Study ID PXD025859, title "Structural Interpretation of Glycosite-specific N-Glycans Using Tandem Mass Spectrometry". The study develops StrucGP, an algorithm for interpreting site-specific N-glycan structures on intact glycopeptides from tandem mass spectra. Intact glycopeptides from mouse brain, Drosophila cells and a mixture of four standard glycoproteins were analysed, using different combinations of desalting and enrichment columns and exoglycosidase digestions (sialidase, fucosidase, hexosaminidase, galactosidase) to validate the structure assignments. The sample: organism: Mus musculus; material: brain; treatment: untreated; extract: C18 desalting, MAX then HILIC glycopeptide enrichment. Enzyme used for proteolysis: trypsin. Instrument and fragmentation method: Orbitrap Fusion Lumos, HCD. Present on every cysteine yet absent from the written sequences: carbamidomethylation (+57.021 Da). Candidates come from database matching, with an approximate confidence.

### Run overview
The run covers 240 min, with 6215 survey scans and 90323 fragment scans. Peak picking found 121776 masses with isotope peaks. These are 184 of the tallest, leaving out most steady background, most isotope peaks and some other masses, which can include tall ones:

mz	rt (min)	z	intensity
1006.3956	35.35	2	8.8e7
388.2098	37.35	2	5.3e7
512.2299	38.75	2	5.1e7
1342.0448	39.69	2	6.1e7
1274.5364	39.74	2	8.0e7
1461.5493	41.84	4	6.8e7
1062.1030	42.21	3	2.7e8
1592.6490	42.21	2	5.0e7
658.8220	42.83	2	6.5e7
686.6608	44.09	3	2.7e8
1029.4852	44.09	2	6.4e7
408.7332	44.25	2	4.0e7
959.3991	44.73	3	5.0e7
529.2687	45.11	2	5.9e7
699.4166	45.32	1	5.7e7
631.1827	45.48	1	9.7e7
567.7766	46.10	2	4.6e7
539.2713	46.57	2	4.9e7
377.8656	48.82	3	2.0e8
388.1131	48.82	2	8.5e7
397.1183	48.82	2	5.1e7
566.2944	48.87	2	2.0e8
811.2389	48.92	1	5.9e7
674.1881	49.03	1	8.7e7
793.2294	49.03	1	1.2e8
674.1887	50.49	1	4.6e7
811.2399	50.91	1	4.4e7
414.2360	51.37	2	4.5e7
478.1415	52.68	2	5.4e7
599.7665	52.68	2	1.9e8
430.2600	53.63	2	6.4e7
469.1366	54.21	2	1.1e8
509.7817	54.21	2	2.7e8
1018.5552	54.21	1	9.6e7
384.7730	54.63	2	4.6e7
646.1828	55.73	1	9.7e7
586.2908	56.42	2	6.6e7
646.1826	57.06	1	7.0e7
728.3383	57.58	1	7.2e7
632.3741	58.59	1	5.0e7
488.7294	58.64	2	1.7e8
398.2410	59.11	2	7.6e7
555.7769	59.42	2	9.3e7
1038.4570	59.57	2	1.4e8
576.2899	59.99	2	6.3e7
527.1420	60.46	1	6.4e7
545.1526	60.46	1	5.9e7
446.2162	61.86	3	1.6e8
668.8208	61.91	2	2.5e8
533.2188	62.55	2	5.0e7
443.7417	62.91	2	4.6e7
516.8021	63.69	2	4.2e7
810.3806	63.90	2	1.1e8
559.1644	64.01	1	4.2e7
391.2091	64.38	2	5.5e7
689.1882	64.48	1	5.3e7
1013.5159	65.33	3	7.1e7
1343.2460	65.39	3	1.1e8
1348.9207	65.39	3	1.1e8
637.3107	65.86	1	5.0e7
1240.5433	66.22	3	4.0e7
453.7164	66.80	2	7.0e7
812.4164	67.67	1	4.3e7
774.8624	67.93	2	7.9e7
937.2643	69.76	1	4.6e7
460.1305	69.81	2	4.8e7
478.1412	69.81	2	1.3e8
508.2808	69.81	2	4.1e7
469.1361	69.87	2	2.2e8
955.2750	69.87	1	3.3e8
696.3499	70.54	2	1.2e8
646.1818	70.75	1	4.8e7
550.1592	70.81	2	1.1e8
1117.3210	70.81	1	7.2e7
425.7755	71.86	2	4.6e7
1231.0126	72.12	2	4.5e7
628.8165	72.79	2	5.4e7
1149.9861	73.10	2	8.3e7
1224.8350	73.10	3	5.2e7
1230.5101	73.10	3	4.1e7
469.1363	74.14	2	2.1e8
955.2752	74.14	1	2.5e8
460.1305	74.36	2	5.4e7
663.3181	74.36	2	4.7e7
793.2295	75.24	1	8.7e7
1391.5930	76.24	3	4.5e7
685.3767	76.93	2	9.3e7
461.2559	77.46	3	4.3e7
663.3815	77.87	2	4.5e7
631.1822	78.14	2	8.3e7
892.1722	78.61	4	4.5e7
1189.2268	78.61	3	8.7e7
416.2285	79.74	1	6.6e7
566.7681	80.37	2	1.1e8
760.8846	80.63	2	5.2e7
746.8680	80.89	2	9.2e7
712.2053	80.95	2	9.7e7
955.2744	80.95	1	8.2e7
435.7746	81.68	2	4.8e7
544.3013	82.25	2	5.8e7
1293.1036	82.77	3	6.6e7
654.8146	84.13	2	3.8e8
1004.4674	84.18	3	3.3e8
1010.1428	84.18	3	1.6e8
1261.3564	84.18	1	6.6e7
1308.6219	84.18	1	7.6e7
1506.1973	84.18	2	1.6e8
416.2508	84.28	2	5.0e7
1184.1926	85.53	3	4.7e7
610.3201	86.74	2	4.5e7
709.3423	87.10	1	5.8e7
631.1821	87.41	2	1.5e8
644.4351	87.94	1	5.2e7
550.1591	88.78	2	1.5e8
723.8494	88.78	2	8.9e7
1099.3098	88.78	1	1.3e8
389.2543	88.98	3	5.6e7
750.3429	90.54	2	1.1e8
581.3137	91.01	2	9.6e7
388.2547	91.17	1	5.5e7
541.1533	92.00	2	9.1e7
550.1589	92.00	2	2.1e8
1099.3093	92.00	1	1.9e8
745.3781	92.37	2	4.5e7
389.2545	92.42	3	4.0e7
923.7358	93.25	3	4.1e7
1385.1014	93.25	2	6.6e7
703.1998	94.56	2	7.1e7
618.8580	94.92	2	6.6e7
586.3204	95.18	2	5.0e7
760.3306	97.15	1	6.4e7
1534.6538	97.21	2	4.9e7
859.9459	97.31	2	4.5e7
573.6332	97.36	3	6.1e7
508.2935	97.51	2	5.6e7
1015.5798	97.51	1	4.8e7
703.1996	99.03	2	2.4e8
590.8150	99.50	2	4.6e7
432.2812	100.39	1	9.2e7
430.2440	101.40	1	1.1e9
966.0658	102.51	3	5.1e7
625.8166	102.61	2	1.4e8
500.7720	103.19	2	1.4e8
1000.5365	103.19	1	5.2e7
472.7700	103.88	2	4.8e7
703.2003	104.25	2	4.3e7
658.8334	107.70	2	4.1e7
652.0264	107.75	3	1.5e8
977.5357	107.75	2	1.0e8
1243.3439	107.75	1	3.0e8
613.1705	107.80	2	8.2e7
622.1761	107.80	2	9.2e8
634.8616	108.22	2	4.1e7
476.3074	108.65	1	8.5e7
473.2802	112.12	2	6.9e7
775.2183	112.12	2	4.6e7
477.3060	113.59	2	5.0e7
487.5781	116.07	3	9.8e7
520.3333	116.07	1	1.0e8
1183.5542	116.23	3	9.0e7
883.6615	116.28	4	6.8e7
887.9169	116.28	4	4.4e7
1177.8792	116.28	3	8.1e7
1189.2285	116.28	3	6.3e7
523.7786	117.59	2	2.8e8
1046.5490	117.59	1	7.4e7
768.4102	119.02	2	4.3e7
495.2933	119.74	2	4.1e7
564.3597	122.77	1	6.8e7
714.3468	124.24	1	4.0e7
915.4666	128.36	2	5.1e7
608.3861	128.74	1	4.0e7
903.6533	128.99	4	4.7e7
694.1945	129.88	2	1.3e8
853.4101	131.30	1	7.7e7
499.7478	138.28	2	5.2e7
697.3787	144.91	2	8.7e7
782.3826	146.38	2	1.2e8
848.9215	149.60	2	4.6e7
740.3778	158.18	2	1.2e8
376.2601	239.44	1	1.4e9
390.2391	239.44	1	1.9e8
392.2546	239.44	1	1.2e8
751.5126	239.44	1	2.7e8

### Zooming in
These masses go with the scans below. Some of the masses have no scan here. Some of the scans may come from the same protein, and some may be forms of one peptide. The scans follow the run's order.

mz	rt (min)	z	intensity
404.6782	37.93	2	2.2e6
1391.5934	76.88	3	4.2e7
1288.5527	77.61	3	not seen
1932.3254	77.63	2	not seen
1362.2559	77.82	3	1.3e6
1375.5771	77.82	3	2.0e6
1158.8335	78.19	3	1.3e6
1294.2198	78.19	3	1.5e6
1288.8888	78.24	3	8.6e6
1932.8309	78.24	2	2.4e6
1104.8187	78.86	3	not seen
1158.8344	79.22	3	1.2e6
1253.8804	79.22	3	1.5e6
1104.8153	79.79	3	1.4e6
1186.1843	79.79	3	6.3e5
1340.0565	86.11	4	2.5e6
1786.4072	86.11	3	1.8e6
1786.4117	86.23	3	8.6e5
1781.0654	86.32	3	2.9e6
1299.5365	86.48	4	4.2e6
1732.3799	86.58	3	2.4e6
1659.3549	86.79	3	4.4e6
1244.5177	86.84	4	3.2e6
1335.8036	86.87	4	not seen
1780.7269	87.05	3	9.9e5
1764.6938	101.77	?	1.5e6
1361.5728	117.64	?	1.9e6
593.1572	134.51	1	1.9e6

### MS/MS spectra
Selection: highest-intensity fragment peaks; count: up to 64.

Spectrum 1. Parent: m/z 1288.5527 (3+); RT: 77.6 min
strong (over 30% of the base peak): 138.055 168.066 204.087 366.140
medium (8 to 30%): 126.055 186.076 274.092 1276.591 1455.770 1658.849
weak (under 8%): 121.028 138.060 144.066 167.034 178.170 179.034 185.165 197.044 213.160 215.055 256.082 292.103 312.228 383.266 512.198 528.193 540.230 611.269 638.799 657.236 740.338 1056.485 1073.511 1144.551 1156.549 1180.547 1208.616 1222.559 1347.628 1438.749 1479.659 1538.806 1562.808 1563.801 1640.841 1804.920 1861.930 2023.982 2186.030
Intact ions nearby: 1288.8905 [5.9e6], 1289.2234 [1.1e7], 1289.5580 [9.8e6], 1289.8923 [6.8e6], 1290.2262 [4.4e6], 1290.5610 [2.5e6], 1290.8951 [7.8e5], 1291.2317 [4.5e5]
Assignments:
m/z 204.087: oxonium HexNAc
m/z 138.055: oxonium HexNAc fragment
m/z 168.066: oxonium HexNAc-2H2O
m/z 366.140: oxonium HexHexNAc
m/z 186.076: oxonium HexNAc-H2O
m/z 1658.849: Y1
m/z 274.092: oxonium NeuAc-H2O
m/z 1455.770: Y0
m/z 292.103: oxonium NeuAc
m/z 1073.511: y10
m/z 144.066: oxonium HexNAc fragment
m/z 1056.485: y10-NH3
m/z 213.160: b2
m/z 312.228: b3
m/z 1861.930: Y2
m/z 528.193: oxonium Hex2HexNAc
m/z 383.266: b4
m/z 657.236: oxonium HexHexNAcNeuAc
m/z 1144.551: y11
m/z 185.165: a2
m/z 611.269: PPSEEA internal
m/z 2186.030: Y4
m/z 540.230: PPSEE internal
m/z 1208.616: b12
m/z 2023.982: Y3
Top hit: VLVAPPSEEANTTK plus an N-glycan near 2408 Da; its composition is open (0.90)
Protein: Excitatory amino acid transporter 2 (Slc1a2, P43006)

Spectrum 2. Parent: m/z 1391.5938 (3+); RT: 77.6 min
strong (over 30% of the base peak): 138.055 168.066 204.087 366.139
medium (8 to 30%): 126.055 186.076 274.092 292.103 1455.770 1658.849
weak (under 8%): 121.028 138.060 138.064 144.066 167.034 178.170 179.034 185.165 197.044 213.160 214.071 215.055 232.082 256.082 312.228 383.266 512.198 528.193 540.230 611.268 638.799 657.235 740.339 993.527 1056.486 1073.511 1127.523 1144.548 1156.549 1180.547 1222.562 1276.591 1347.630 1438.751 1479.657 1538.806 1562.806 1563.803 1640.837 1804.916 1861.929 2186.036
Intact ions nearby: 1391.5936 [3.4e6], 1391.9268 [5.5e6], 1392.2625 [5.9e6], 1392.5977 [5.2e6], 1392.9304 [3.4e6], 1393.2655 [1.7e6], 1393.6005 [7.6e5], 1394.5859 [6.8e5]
Assignments:
m/z 204.087: oxonium HexNAc
m/z 138.055: oxonium HexNAc fragment
m/z 168.066: oxonium HexNAc-2H2O
m/z 366.139: oxonium HexHexNAc
m/z 274.092: oxonium NeuAc-H2O
m/z 186.076: oxonium HexNAc-H2O
m/z 1658.849: Y1
m/z 1455.770: Y0
m/z 292.103: oxonium NeuAc
m/z 144.066: oxonium HexNAc fragment
m/z 1056.486: y10-NH3
m/z 512.198: oxonium HexHexNAcFuc
m/z 1073.511: y10
m/z 1804.916: Y1+Fuc
m/z 213.160: b2
m/z 312.228: b3
m/z 1861.929: Y2
m/z 528.193: oxonium Hex2HexNAc
m/z 657.235: oxonium HexHexNAcNeuAc
m/z 383.266: b4
m/z 611.268: PPSEEA internal
m/z 1144.548: y11
m/z 2186.036: Y4
m/z 993.527: b10
m/z 540.230: PPSEE internal
m/z 1127.523: y11-NH3
m/z 185.165: a2
Top hit: VLVAPPSEEANTTK plus an N-glycan near 2717 Da; its composition is open (0.90)
Protein: Excitatory amino acid transporter 2 (Slc1a2, P43006)

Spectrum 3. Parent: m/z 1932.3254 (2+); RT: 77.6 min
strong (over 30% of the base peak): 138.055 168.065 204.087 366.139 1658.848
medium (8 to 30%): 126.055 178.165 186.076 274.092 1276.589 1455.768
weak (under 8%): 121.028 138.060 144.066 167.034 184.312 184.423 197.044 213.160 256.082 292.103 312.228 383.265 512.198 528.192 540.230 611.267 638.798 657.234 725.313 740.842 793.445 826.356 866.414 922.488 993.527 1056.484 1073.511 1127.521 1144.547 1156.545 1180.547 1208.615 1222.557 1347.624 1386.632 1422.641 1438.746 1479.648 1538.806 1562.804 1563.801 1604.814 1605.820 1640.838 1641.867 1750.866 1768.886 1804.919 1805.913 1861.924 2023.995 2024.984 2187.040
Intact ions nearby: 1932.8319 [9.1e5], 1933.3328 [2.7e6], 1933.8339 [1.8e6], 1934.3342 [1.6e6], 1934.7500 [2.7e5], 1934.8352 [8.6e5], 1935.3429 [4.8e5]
Assignments:
m/z 204.087: oxonium HexNAc
m/z 138.055: oxonium HexNAc fragment
m/z 168.065: oxonium HexNAc-2H2O
m/z 366.139: oxonium HexHexNAc
m/z 1658.848: Y1
m/z 186.076: oxonium HexNAc-H2O
m/z 1455.768: Y0
m/z 274.092: oxonium NeuAc-H2O
m/z 1073.511: y10
m/z 1056.484: y10-NH3
m/z 292.103: oxonium NeuAc
m/z 144.066: oxonium HexNAc fragment
m/z 1861.924: Y2
m/z 312.228: b3
m/z 213.160: b2
m/z 1144.547: y11
m/z 2024.984: Y3 isotope
m/z 528.192: oxonium Hex2HexNAc
m/z 611.267: PPSEEA internal
m/z 540.230: PPSEE internal
m/z 1208.615: b12
m/z 993.527: b10
m/z 1127.521: y11-NH3
m/z 657.234: oxonium HexHexNAcNeuAc
m/z 383.265: b4
m/z 922.488: b9
m/z 2023.995: Y3
m/z 793.445: b8
Top hit: VLVAPPSEEANTTK, glycosylated (about 2408 Da of glycan, composition uncertain) (0.90)
Protein: Excitatory amino acid transporter 2 (Slc1a2, P43006)

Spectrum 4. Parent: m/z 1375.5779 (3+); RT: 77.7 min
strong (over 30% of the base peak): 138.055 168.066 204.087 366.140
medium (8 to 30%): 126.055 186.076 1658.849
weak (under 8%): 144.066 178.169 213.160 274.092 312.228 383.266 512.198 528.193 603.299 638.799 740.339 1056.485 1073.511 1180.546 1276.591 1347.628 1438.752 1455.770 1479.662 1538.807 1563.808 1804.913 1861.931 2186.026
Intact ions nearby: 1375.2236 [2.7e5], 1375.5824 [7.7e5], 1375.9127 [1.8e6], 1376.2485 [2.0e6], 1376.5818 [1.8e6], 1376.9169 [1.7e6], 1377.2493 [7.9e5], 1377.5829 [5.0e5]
Assignments:
m/z 204.087: oxonium HexNAc
m/z 138.055: oxonium HexNAc fragment
m/z 366.140: oxonium HexHexNAc
m/z 168.066: oxonium HexNAc-2H2O
m/z 186.076: oxonium HexNAc-H2O
m/z 1658.849: Y1
m/z 512.198: oxonium HexHexNAcFuc
m/z 1455.770: Y0
m/z 144.066: oxonium HexNAc fragment
m/z 274.092: oxonium NeuAc-H2O
m/z 1804.913: Y1+Fuc
m/z 528.193: oxonium Hex2HexNAc
m/z 1073.511: y10
m/z 213.160: b2
m/z 312.228: b3
m/z 1056.485: y10-NH3
m/z 1861.931: Y2
m/z 383.266: b4
m/z 2186.026: Y4
Top hit: VLVAPPSEEANTTK with an N-glycan of about 2669 Da, composition not settled (0.90)
Protein: Excitatory amino acid transporter 2 (Slc1a2, P43006)

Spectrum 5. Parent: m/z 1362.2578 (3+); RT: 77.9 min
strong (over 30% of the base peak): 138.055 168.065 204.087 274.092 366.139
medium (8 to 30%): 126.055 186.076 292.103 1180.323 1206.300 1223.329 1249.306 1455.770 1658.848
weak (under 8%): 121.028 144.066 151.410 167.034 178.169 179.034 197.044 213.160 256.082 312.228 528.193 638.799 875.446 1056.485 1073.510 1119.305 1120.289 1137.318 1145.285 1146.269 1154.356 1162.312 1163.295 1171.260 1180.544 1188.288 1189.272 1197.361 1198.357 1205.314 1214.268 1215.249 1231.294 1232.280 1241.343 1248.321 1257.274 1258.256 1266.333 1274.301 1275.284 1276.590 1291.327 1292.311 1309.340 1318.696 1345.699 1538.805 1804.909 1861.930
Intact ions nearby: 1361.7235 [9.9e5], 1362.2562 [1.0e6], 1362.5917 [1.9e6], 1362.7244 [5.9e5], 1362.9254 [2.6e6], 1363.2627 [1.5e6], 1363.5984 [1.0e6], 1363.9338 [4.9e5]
Assignments:
m/z 204.087: oxonium HexNAc
m/z 138.055: oxonium HexNAc fragment
m/z 168.065: oxonium HexNAc-2H2O
m/z 366.139: oxonium HexHexNAc
m/z 186.076: oxonium HexNAc-H2O
m/z 1658.848: Y1
m/z 1455.770: Y0
m/z 144.066: oxonium HexNAc fragment
m/z 1804.909: Y1+Fuc
m/z 1073.510: y10
m/z 1056.485: y10-NH3
m/z 1861.930: Y2
m/z 528.193: oxonium Hex2HexNAc
m/z 213.160: b2
m/z 312.228: b3
Top hit: VLVAPPSEEANTTK carrying about 2629 Da of N-glycan of unsettled composition (0.90)
Protein: Excitatory amino acid transporter 2 (Slc1a2, P43006)

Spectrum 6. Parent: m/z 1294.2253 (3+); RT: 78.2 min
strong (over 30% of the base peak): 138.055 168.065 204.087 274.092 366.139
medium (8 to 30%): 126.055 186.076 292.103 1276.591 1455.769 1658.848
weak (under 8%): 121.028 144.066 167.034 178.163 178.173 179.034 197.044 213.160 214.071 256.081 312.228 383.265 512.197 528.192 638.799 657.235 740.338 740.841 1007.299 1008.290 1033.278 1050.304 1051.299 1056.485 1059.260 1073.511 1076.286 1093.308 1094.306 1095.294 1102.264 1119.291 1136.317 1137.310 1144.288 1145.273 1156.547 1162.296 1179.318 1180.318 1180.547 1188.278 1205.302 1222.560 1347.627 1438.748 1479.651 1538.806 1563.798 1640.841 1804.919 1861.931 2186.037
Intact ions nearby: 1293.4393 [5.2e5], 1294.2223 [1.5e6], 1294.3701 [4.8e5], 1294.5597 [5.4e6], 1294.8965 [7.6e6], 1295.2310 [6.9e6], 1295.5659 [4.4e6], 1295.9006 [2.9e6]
Assignments:
m/z 138.055: oxonium HexNAc fragment
m/z 204.087: oxonium HexNAc
m/z 168.065: oxonium HexNAc-2H2O
m/z 366.139: oxonium HexHexNAc
m/z 274.092: oxonium NeuAc-H2O
m/z 1658.848: Y1
m/z 186.076: oxonium HexNAc-H2O
m/z 1455.769: Y0
m/z 292.103: oxonium NeuAc
m/z 144.066: oxonium HexNAc fragment
m/z 1073.511: y10
m/z 1056.485: y10-NH3
m/z 1804.919: Y1+Fuc
m/z 213.160: b2
m/z 312.228: b3
m/z 1861.931: Y2
m/z 528.192: oxonium Hex2HexNAc
m/z 2186.037: Y4
m/z 383.265: b4
m/z 657.235: oxonium HexHexNAcNeuAc
m/z 512.197: oxonium HexHexNAcFuc
Top hit: VLVAPPSEEAN[Glycan:HexNAc5Hex6Fuc1NeuAc1]TTK (0.90)
Protein: Excitatory amino acid transporter 2 (Slc1a2, P43006)

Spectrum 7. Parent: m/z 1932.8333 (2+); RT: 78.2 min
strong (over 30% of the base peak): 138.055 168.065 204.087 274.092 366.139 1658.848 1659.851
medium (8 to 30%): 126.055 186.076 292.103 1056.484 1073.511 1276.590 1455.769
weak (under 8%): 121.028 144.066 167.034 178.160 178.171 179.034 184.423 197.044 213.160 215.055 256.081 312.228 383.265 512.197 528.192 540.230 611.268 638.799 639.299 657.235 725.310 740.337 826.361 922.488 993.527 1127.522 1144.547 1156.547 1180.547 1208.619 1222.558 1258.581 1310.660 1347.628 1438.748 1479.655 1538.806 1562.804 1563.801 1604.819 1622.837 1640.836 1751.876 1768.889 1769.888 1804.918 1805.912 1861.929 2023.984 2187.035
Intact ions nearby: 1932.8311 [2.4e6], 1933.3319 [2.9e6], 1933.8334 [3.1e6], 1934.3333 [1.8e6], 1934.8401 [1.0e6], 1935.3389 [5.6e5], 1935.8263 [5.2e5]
Assignments:
m/z 204.087: oxonium HexNAc
m/z 138.055: oxonium HexNAc fragment
m/z 168.065: oxonium HexNAc-2H2O
m/z 274.092: oxonium NeuAc-H2O
m/z 1659.851: Y1 isotope
m/z 1658.848: Y1
m/z 366.139: oxonium HexHexNAc
m/z 186.076: oxonium HexNAc-H2O
m/z 1455.769: Y0
m/z 292.103: oxonium NeuAc
m/z 1073.511: y10
m/z 1056.484: y10-NH3
m/z 144.066: oxonium HexNAc fragment
m/z 1805.912: Y1+Fuc isotope
m/z 1804.918: Y1+Fuc
m/z 213.160: b2
m/z 1861.929: Y2
m/z 312.228: b3
m/z 611.268: PPSEEA internal
m/z 528.192: oxonium Hex2HexNAc
m/z 1144.547: y11
m/z 1127.522: y11-NH3
m/z 540.230: PPSEE internal
m/z 1208.619: b12
m/z 512.197: oxonium HexHexNAcFuc
m/z 922.488: b9
m/z 993.527: b10
m/z 383.265: b4
m/z 2023.984: Y3
m/z 657.235: oxonium HexHexNAcNeuAc
Top hit: VLVAPPSEEANTTK carrying about 2409 Da of N-glycan of unsettled composition (0.90)
Protein: Excitatory amino acid transporter 2 (Slc1a2, P43006)

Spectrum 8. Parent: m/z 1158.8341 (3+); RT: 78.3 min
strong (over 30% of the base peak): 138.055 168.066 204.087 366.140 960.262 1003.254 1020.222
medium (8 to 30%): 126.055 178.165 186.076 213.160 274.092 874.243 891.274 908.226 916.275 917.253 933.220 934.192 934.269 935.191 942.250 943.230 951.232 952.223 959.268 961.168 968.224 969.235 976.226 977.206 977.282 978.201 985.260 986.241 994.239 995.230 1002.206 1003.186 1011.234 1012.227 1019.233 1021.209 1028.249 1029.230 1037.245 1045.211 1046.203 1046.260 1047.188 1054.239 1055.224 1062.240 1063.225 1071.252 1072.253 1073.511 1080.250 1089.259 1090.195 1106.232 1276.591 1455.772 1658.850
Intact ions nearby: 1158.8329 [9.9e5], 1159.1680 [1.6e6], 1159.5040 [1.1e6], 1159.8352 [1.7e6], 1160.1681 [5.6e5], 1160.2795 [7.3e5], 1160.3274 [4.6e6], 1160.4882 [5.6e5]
Assignments: none made
Top hit: unassigned

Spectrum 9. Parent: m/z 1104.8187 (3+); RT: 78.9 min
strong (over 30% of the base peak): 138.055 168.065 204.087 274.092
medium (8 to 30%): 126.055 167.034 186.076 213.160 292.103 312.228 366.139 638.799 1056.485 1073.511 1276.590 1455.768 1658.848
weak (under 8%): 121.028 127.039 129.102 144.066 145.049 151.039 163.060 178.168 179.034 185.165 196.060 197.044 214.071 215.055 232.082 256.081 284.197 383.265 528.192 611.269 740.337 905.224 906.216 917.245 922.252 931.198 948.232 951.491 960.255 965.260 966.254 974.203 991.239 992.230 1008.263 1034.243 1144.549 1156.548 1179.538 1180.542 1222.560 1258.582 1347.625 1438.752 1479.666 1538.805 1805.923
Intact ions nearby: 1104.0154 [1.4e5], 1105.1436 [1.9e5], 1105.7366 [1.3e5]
Assignments:
m/z 204.087: oxonium HexNAc
m/z 138.055: oxonium HexNAc fragment
m/z 168.065: oxonium HexNAc-2H2O
m/z 274.092: oxonium NeuAc-H2O
m/z 1658.848: Y1
m/z 186.076: oxonium HexNAc-H2O
m/z 366.139: oxonium HexHexNAc
m/z 1455.768: Y0
m/z 213.160: b2
m/z 1073.511: y10
m/z 312.228: b3
m/z 292.103: oxonium NeuAc
m/z 1056.485: y10-NH3
m/z 144.066: oxonium HexNAc fragment
m/z 185.165: a2
m/z 383.265: b4
m/z 1144.549: y11
m/z 129.102: y1-H2O
m/z 284.197: LVA internal
m/z 611.269: PPSEEA internal
m/z 528.192: oxonium Hex2HexNAc
Top hit: VLVAPPSEEAN[Glycan:HexNAc3Hex5Fuc1NeuAc1]TTK (0.90)
Protein: Excitatory amino acid transporter 2 (Slc1a2, P43006)

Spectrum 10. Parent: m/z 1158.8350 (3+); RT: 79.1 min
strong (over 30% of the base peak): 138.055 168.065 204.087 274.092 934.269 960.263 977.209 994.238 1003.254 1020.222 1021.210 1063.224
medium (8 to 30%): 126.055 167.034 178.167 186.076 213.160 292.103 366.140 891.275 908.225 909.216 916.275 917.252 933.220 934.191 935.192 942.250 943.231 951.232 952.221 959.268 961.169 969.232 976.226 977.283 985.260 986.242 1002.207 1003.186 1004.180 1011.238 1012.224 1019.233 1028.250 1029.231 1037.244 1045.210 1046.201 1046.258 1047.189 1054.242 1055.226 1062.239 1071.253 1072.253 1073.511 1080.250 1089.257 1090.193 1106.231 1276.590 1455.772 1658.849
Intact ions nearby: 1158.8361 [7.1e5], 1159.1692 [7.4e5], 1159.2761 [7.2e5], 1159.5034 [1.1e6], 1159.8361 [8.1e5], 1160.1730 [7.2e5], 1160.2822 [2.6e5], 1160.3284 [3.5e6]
Assignments: none made
Top hit: unidentified

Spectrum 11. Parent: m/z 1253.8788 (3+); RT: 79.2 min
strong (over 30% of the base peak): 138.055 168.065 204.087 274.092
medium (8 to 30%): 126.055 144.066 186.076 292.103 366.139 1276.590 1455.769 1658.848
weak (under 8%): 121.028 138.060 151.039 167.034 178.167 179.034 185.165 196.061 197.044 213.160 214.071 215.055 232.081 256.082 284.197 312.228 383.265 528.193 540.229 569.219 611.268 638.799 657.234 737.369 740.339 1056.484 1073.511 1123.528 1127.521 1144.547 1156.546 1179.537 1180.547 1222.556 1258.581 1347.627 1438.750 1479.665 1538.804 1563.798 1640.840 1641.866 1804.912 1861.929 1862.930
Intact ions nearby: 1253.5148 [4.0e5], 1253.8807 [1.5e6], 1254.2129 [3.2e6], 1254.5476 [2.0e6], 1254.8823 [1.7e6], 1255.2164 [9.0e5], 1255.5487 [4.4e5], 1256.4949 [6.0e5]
Assignments:
m/z 204.087: oxonium HexNAc
m/z 138.055: oxonium HexNAc fragment
m/z 274.092: oxonium NeuAc-H2O
m/z 168.065: oxonium HexNAc-2H2O
m/z 186.076: oxonium HexNAc-H2O
m/z 1658.848: Y1
m/z 366.139: oxonium HexHexNAc
m/z 1455.769: Y0
m/z 292.103: oxonium NeuAc
m/z 144.066: oxonium HexNAc fragment
m/z 1073.511: y10
m/z 1056.484: y10-NH3
m/z 213.160: b2
m/z 312.228: b3
m/z 1862.930: Y2 isotope
m/z 1861.929: Y2
m/z 1804.912: Y1+Fuc
m/z 1144.547: y11
m/z 185.165: a2
m/z 383.265: b4
m/z 611.268: PPSEEA internal
m/z 657.234: oxonium HexHexNAcNeuAc
m/z 540.229: PPSEE internal
m/z 1127.521: y11-NH3
m/z 528.193: oxonium Hex2HexNAc
m/z 284.197: LVA internal
Top hit: VLVAPPSEEAN[Glycan:HexNAc6Hex4Fuc1NeuAc1]TTK (0.90)
Protein: Excitatory amino acid transporter 2 (Slc1a2, P43006)

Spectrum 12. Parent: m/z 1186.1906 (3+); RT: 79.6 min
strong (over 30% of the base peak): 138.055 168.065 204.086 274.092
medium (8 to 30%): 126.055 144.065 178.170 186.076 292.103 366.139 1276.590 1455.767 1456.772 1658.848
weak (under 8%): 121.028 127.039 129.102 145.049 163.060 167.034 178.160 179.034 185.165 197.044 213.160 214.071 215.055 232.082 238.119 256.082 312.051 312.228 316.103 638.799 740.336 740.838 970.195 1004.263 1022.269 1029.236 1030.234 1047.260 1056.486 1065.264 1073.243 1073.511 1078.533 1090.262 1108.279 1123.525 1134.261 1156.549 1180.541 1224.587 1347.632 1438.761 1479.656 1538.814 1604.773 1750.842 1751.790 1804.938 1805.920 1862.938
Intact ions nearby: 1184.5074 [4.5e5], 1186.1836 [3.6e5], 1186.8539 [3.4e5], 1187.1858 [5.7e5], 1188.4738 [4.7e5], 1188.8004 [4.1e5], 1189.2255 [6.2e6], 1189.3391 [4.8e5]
Assignments:
m/z 204.086: oxonium HexNAc
m/z 138.055: oxonium HexNAc fragment
m/z 168.065: oxonium HexNAc-2H2O
m/z 274.092: oxonium NeuAc-H2O
m/z 186.076: oxonium HexNAc-H2O
m/z 366.139: oxonium HexHexNAc
m/z 1658.848: Y1
m/z 144.065: oxonium HexNAc fragment
m/z 292.103: oxonium NeuAc
m/z 1456.772: Y0 isotope
m/z 1455.767: Y0
m/z 1073.511: y10
m/z 213.160: b2
m/z 1056.486: y10-NH3
m/z 312.228: b3
m/z 129.102: y1-H2O
m/z 185.165: a2
m/z 1804.938: Y1+Fuc
Top hit: VLVAPPSEEANTTK plus an N-glycan near 2101 Da; its composition is open (0.90)
Protein: Excitatory amino acid transporter 2 (Slc1a2, P43006)

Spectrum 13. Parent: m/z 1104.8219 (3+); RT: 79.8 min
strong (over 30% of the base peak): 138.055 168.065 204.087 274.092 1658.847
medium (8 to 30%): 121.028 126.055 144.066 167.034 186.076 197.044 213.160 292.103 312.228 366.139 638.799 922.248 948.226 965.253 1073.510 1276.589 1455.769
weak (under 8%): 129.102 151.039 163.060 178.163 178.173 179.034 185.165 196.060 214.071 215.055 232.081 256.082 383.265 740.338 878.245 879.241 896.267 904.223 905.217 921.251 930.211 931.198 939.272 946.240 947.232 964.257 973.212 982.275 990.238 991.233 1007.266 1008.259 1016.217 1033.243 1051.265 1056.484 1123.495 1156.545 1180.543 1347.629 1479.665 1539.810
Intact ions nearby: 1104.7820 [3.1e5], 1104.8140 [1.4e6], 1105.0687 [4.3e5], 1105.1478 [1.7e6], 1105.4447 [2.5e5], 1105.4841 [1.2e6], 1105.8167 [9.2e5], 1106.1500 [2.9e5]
Assignments:
m/z 204.087: oxonium HexNAc
m/z 138.055: oxonium HexNAc fragment
m/z 274.092: oxonium NeuAc-H2O
m/z 168.065: oxonium HexNAc-2H2O
m/z 1658.847: Y1
m/z 186.076: oxonium HexNAc-H2O
m/z 366.139: oxonium HexHexNAc
m/z 1455.769: Y0
m/z 292.103: oxonium NeuAc
m/z 213.160: b2
m/z 1073.510: y10
m/z 312.228: b3
m/z 144.066: oxonium HexNAc fragment
m/z 1056.484: y10-NH3
m/z 129.102: y1-H2O
m/z 185.165: a2
m/z 383.265: b4
Top hit: VLVAPPSEEANTTK plus an N-glycan near 1857 Da; its composition is open (0.90)
Protein: Excitatory amino acid transporter 2 (Slc1a2, P43006)

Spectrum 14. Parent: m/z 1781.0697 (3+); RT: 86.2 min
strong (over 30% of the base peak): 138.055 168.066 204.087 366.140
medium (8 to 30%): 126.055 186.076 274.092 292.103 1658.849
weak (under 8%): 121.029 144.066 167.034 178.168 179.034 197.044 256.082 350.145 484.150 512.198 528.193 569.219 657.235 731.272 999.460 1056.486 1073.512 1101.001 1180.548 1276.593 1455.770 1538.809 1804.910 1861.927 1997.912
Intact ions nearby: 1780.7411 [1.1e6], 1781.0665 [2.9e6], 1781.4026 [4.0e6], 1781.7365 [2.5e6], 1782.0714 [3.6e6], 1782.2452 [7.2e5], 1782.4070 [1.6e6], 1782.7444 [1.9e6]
Assignments: none made
Top hit: none found

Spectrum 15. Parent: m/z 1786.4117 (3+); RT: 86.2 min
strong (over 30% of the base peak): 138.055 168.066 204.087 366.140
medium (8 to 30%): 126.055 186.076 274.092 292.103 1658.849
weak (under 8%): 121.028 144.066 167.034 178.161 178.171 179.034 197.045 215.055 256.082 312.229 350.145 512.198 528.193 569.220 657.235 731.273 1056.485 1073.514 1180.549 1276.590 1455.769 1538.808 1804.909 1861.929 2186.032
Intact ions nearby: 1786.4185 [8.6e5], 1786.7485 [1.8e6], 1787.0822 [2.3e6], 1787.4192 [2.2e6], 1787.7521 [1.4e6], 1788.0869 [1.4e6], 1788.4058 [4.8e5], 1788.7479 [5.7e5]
Assignments: none made
Top hit: unidentified

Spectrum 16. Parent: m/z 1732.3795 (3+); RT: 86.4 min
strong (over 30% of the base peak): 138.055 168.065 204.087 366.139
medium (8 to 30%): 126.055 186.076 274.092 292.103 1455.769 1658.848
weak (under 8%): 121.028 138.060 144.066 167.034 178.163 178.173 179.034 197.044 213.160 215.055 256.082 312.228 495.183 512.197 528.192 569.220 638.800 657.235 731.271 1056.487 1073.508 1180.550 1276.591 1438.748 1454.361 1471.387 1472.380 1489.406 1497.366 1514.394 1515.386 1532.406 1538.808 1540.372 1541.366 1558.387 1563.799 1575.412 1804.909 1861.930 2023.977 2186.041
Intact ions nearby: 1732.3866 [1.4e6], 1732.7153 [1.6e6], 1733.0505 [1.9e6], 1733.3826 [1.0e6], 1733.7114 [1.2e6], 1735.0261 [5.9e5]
Assignments:
m/z 204.087: oxonium HexNAc
m/z 138.055: oxonium HexNAc fragment
m/z 366.139: oxonium HexHexNAc
m/z 168.065: oxonium HexNAc-2H2O
m/z 274.092: oxonium NeuAc-H2O
m/z 186.076: oxonium HexNAc-H2O
m/z 1658.848: Y1
m/z 292.103: oxonium NeuAc
m/z 1455.769: Y0
m/z 144.066: oxonium HexNAc fragment
m/z 512.197: oxonium HexHexNAcFuc
m/z 1804.909: Y1+Fuc
m/z 657.235: oxonium HexHexNAcNeuAc
m/z 528.192: oxonium Hex2HexNAc
m/z 1861.930: Y2
m/z 1056.487: y10-NH3
m/z 1073.508: y10
m/z 2023.977: Y3
m/z 2186.041: Y4
m/z 213.160: b2
m/z 312.228: b3
Top hit: VLVAPPSEEANTTK carrying about 3738 Da of N-glycan of unsettled composition, taking the precursor as the M+1 isotope peak (0.90)
Protein: Excitatory amino acid transporter 2 (Slc1a2, P43006)

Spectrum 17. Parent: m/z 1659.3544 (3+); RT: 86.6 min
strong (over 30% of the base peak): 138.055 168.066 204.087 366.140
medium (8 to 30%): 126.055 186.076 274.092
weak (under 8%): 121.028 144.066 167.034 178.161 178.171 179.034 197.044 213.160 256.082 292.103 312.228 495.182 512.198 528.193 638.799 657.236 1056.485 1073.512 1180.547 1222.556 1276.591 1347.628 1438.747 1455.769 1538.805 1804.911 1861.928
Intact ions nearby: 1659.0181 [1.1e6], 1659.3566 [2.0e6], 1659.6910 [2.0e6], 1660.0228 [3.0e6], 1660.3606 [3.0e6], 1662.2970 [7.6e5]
Assignments:
m/z 204.087: oxonium HexNAc
m/z 138.055: oxonium HexNAc fragment
m/z 366.140: oxonium HexHexNAc
m/z 168.066: oxonium HexNAc-2H2O
m/z 274.092: oxonium NeuAc-H2O
m/z 186.076: oxonium HexNAc-H2O
m/z 1455.769: Y0
m/z 292.103: oxonium NeuAc
m/z 512.198: oxonium HexHexNAcFuc
m/z 144.066: oxonium HexNAc fragment
m/z 1804.911: Y1+Fuc
m/z 528.193: oxonium Hex2HexNAc
m/z 657.236: oxonium HexHexNAcNeuAc
m/z 1056.485: y10-NH3
m/z 1073.512: y10
m/z 1861.928: Y2
m/z 213.160: b2
m/z 312.228: b3
Top hit: VLVAPPSEEANTTK carrying about 3518 Da of N-glycan of unsettled composition, taking the precursor as the M+2 isotope peak (0.90)
Protein: Excitatory amino acid transporter 2 (Slc1a2, P43006)

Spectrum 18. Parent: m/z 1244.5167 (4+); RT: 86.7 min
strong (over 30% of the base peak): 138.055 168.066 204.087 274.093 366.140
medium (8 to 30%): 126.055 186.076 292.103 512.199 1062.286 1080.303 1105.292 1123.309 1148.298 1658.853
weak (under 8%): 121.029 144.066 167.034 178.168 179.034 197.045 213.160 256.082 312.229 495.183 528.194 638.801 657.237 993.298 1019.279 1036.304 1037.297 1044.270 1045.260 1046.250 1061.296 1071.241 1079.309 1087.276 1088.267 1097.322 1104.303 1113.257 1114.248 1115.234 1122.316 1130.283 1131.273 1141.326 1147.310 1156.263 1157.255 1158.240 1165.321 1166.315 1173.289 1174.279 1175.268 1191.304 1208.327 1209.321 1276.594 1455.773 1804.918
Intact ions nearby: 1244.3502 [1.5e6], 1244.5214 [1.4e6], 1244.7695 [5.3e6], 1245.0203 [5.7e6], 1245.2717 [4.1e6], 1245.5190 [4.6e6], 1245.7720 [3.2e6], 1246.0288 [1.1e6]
Assignments: none made
Top hit: unassigned

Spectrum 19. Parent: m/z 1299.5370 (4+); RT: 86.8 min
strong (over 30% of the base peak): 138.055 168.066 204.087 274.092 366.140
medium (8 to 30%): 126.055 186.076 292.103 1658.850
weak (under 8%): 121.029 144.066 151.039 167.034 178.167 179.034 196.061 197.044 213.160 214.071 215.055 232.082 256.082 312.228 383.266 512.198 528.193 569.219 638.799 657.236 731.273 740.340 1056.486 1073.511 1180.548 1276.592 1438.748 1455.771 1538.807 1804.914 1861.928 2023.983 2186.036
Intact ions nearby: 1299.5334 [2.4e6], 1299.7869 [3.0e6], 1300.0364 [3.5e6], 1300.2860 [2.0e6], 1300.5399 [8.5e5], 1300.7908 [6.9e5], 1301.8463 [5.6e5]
Assignments:
m/z 204.087: oxonium HexNAc
m/z 138.055: oxonium HexNAc fragment
m/z 366.140: oxonium HexHexNAc
m/z 168.066: oxonium HexNAc-2H2O
m/z 274.092: oxonium NeuAc-H2O
m/z 186.076: oxonium HexNAc-H2O
m/z 1658.850: Y1
m/z 292.103: oxonium NeuAc
m/z 1455.771: Y0
m/z 512.198: oxonium HexHexNAcFuc
m/z 144.066: oxonium HexNAc fragment
m/z 1804.914: Y1+Fuc
m/z 657.236: oxonium HexHexNAcNeuAc
m/z 528.193: oxonium Hex2HexNAc
m/z 1861.928: Y2
m/z 312.228: b3
m/z 213.160: b2
m/z 1056.486: y10-NH3
m/z 2186.036: Y4
m/z 1073.511: y10
m/z 2023.983: Y3
m/z 383.266: b4
Top hit: VLVAPPSEEANTTK, glycosylated (about 3738 Da of glycan, composition uncertain), taking the precursor as the M+1 isotope peak (0.90)
Protein: Excitatory amino acid transporter 2 (Slc1a2, P43006)

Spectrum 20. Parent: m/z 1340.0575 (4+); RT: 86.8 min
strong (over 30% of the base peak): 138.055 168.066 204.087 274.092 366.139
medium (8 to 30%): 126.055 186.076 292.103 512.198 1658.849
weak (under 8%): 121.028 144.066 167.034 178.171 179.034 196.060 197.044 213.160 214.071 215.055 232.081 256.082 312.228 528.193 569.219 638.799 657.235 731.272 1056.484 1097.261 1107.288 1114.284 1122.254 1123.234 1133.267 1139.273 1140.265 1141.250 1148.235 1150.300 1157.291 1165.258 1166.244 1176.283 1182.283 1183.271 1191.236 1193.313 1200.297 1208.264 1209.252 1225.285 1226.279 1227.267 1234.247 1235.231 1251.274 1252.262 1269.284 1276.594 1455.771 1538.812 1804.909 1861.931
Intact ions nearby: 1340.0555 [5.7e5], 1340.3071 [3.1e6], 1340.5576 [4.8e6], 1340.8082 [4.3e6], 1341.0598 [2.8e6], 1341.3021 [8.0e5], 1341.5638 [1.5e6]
Assignments: none made
Top hit: no confident match

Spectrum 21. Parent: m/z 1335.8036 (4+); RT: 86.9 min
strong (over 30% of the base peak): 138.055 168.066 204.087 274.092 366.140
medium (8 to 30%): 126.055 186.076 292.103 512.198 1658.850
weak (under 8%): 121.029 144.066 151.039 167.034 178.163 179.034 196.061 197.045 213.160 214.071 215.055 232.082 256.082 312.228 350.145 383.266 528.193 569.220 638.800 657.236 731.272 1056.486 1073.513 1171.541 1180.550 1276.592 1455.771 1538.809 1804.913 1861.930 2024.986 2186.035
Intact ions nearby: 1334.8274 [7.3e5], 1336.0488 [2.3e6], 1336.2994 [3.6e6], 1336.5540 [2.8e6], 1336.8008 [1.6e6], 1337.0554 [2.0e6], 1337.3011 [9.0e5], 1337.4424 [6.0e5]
Assignments:
m/z 204.087: oxonium HexNAc
m/z 138.055: oxonium HexNAc fragment
m/z 366.140: oxonium HexHexNAc
m/z 274.092: oxonium NeuAc-H2O
m/z 168.066: oxonium HexNAc-2H2O
m/z 186.076: oxonium HexNAc-H2O
m/z 292.103: oxonium NeuAc
m/z 1658.850: Y1
m/z 512.198: oxonium HexHexNAcFuc
m/z 1455.771: Y0
m/z 144.066: oxonium HexNAc fragment
m/z 1804.913: Y1+Fuc
m/z 657.236: oxonium HexHexNAcNeuAc
m/z 528.193: oxonium Hex2HexNAc
m/z 312.228: b3
m/z 213.160: b2
m/z 1861.930: Y2
m/z 1056.486: y10-NH3
m/z 2186.035: Y4
m/z 383.266: b4
m/z 1073.513: y10
Top hit: VLVAPPSEEANTTK with an N-glycan of about 3883 Da, composition not settled, taking the precursor as the M+1 isotope peak (0.90)
Protein: Excitatory amino acid transporter 2 (Slc1a2, P43006)

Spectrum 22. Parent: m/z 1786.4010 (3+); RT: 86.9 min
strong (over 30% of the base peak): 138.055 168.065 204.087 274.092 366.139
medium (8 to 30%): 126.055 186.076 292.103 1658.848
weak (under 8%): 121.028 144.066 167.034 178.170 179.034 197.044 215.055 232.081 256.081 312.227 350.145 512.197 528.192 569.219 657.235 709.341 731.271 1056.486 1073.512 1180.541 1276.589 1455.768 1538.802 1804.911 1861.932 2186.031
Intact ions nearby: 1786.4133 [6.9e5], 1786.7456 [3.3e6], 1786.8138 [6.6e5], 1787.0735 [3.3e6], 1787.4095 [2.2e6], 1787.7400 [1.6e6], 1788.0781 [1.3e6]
Assignments: none made
Top hit: none found

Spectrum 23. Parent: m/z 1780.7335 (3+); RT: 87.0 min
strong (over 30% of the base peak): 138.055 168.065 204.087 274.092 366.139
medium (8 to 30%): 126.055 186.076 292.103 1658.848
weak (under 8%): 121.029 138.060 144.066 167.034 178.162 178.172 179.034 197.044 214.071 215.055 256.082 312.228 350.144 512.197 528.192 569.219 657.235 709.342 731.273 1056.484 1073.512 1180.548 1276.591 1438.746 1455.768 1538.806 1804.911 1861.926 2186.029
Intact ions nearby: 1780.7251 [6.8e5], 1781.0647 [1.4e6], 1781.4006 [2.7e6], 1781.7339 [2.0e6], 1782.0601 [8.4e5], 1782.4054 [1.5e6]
Assignments: none made
Top hit: no confident match

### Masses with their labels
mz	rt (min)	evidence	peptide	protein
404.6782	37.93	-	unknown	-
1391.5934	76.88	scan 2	VLVAPPSEEANTTK carrying about 2717 Da of N-glycan of unsettled composition	Slc1a2
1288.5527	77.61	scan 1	VLVAPPSEEANTTK plus an N-glycan near 2408 Da; its composition is open	Slc1a2
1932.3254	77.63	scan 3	VLVAPPSEEANTTK, glycosylated (about 2408 Da of glycan, composition uncertain)	Slc1a2
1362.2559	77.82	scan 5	VLVAPPSEEANTTK plus an N-glycan near 2629 Da; its composition is open	Slc1a2
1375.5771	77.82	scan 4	VLVAPPSEEANTTK with an N-glycan of about 2669 Da, composition not settled	Slc1a2
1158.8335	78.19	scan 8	unknown	-
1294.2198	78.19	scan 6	VLVAPPSEEAN[Glycan:HexNAc5Hex6Fuc1NeuAc1]TTK	Slc1a2
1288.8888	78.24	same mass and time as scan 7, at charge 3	VLVAPPSEEANTTK with an N-glycan of about 2409 Da, composition not settled	Slc1a2
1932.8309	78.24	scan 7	VLVAPPSEEANTTK, glycosylated (about 2409 Da of glycan, composition uncertain)	Slc1a2
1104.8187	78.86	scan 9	VLVAPPSEEAN[Glycan:HexNAc3Hex5Fuc1NeuAc1]TTK	Slc1a2
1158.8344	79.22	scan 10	unknown	-
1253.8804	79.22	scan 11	VLVAPPSEEAN[Glycan:HexNAc6Hex4Fuc1NeuAc1]TTK	Slc1a2
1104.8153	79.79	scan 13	VLVAPPSEEANTTK with an N-glycan of about 1857 Da, composition not settled	Slc1a2
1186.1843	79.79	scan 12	VLVAPPSEEANTTK with an N-glycan of about 2101 Da, composition not settled	Slc1a2
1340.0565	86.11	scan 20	unknown	-
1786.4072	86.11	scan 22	unknown	-
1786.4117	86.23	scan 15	unknown	-
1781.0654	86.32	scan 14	unknown	-
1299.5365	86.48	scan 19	VLVAPPSEEANTTK carrying about 3738 Da of N-glycan of unsettled composition, taking the precursor as the M+1 isotope peak	Slc1a2
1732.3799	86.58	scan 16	VLVAPPSEEANTTK with an N-glycan of about 3738 Da, composition not settled, taking the precursor as the M+1 isotope peak	Slc1a2
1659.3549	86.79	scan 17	VLVAPPSEEANTTK with an N-glycan of about 3518 Da, composition not settled, taking the precursor as the M+2 isotope peak	Slc1a2
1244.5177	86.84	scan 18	unknown	-
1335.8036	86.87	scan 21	VLVAPPSEEANTTK with an N-glycan of about 3883 Da, composition not settled, taking the precursor as the M+1 isotope peak	Slc1a2
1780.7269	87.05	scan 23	unknown	-
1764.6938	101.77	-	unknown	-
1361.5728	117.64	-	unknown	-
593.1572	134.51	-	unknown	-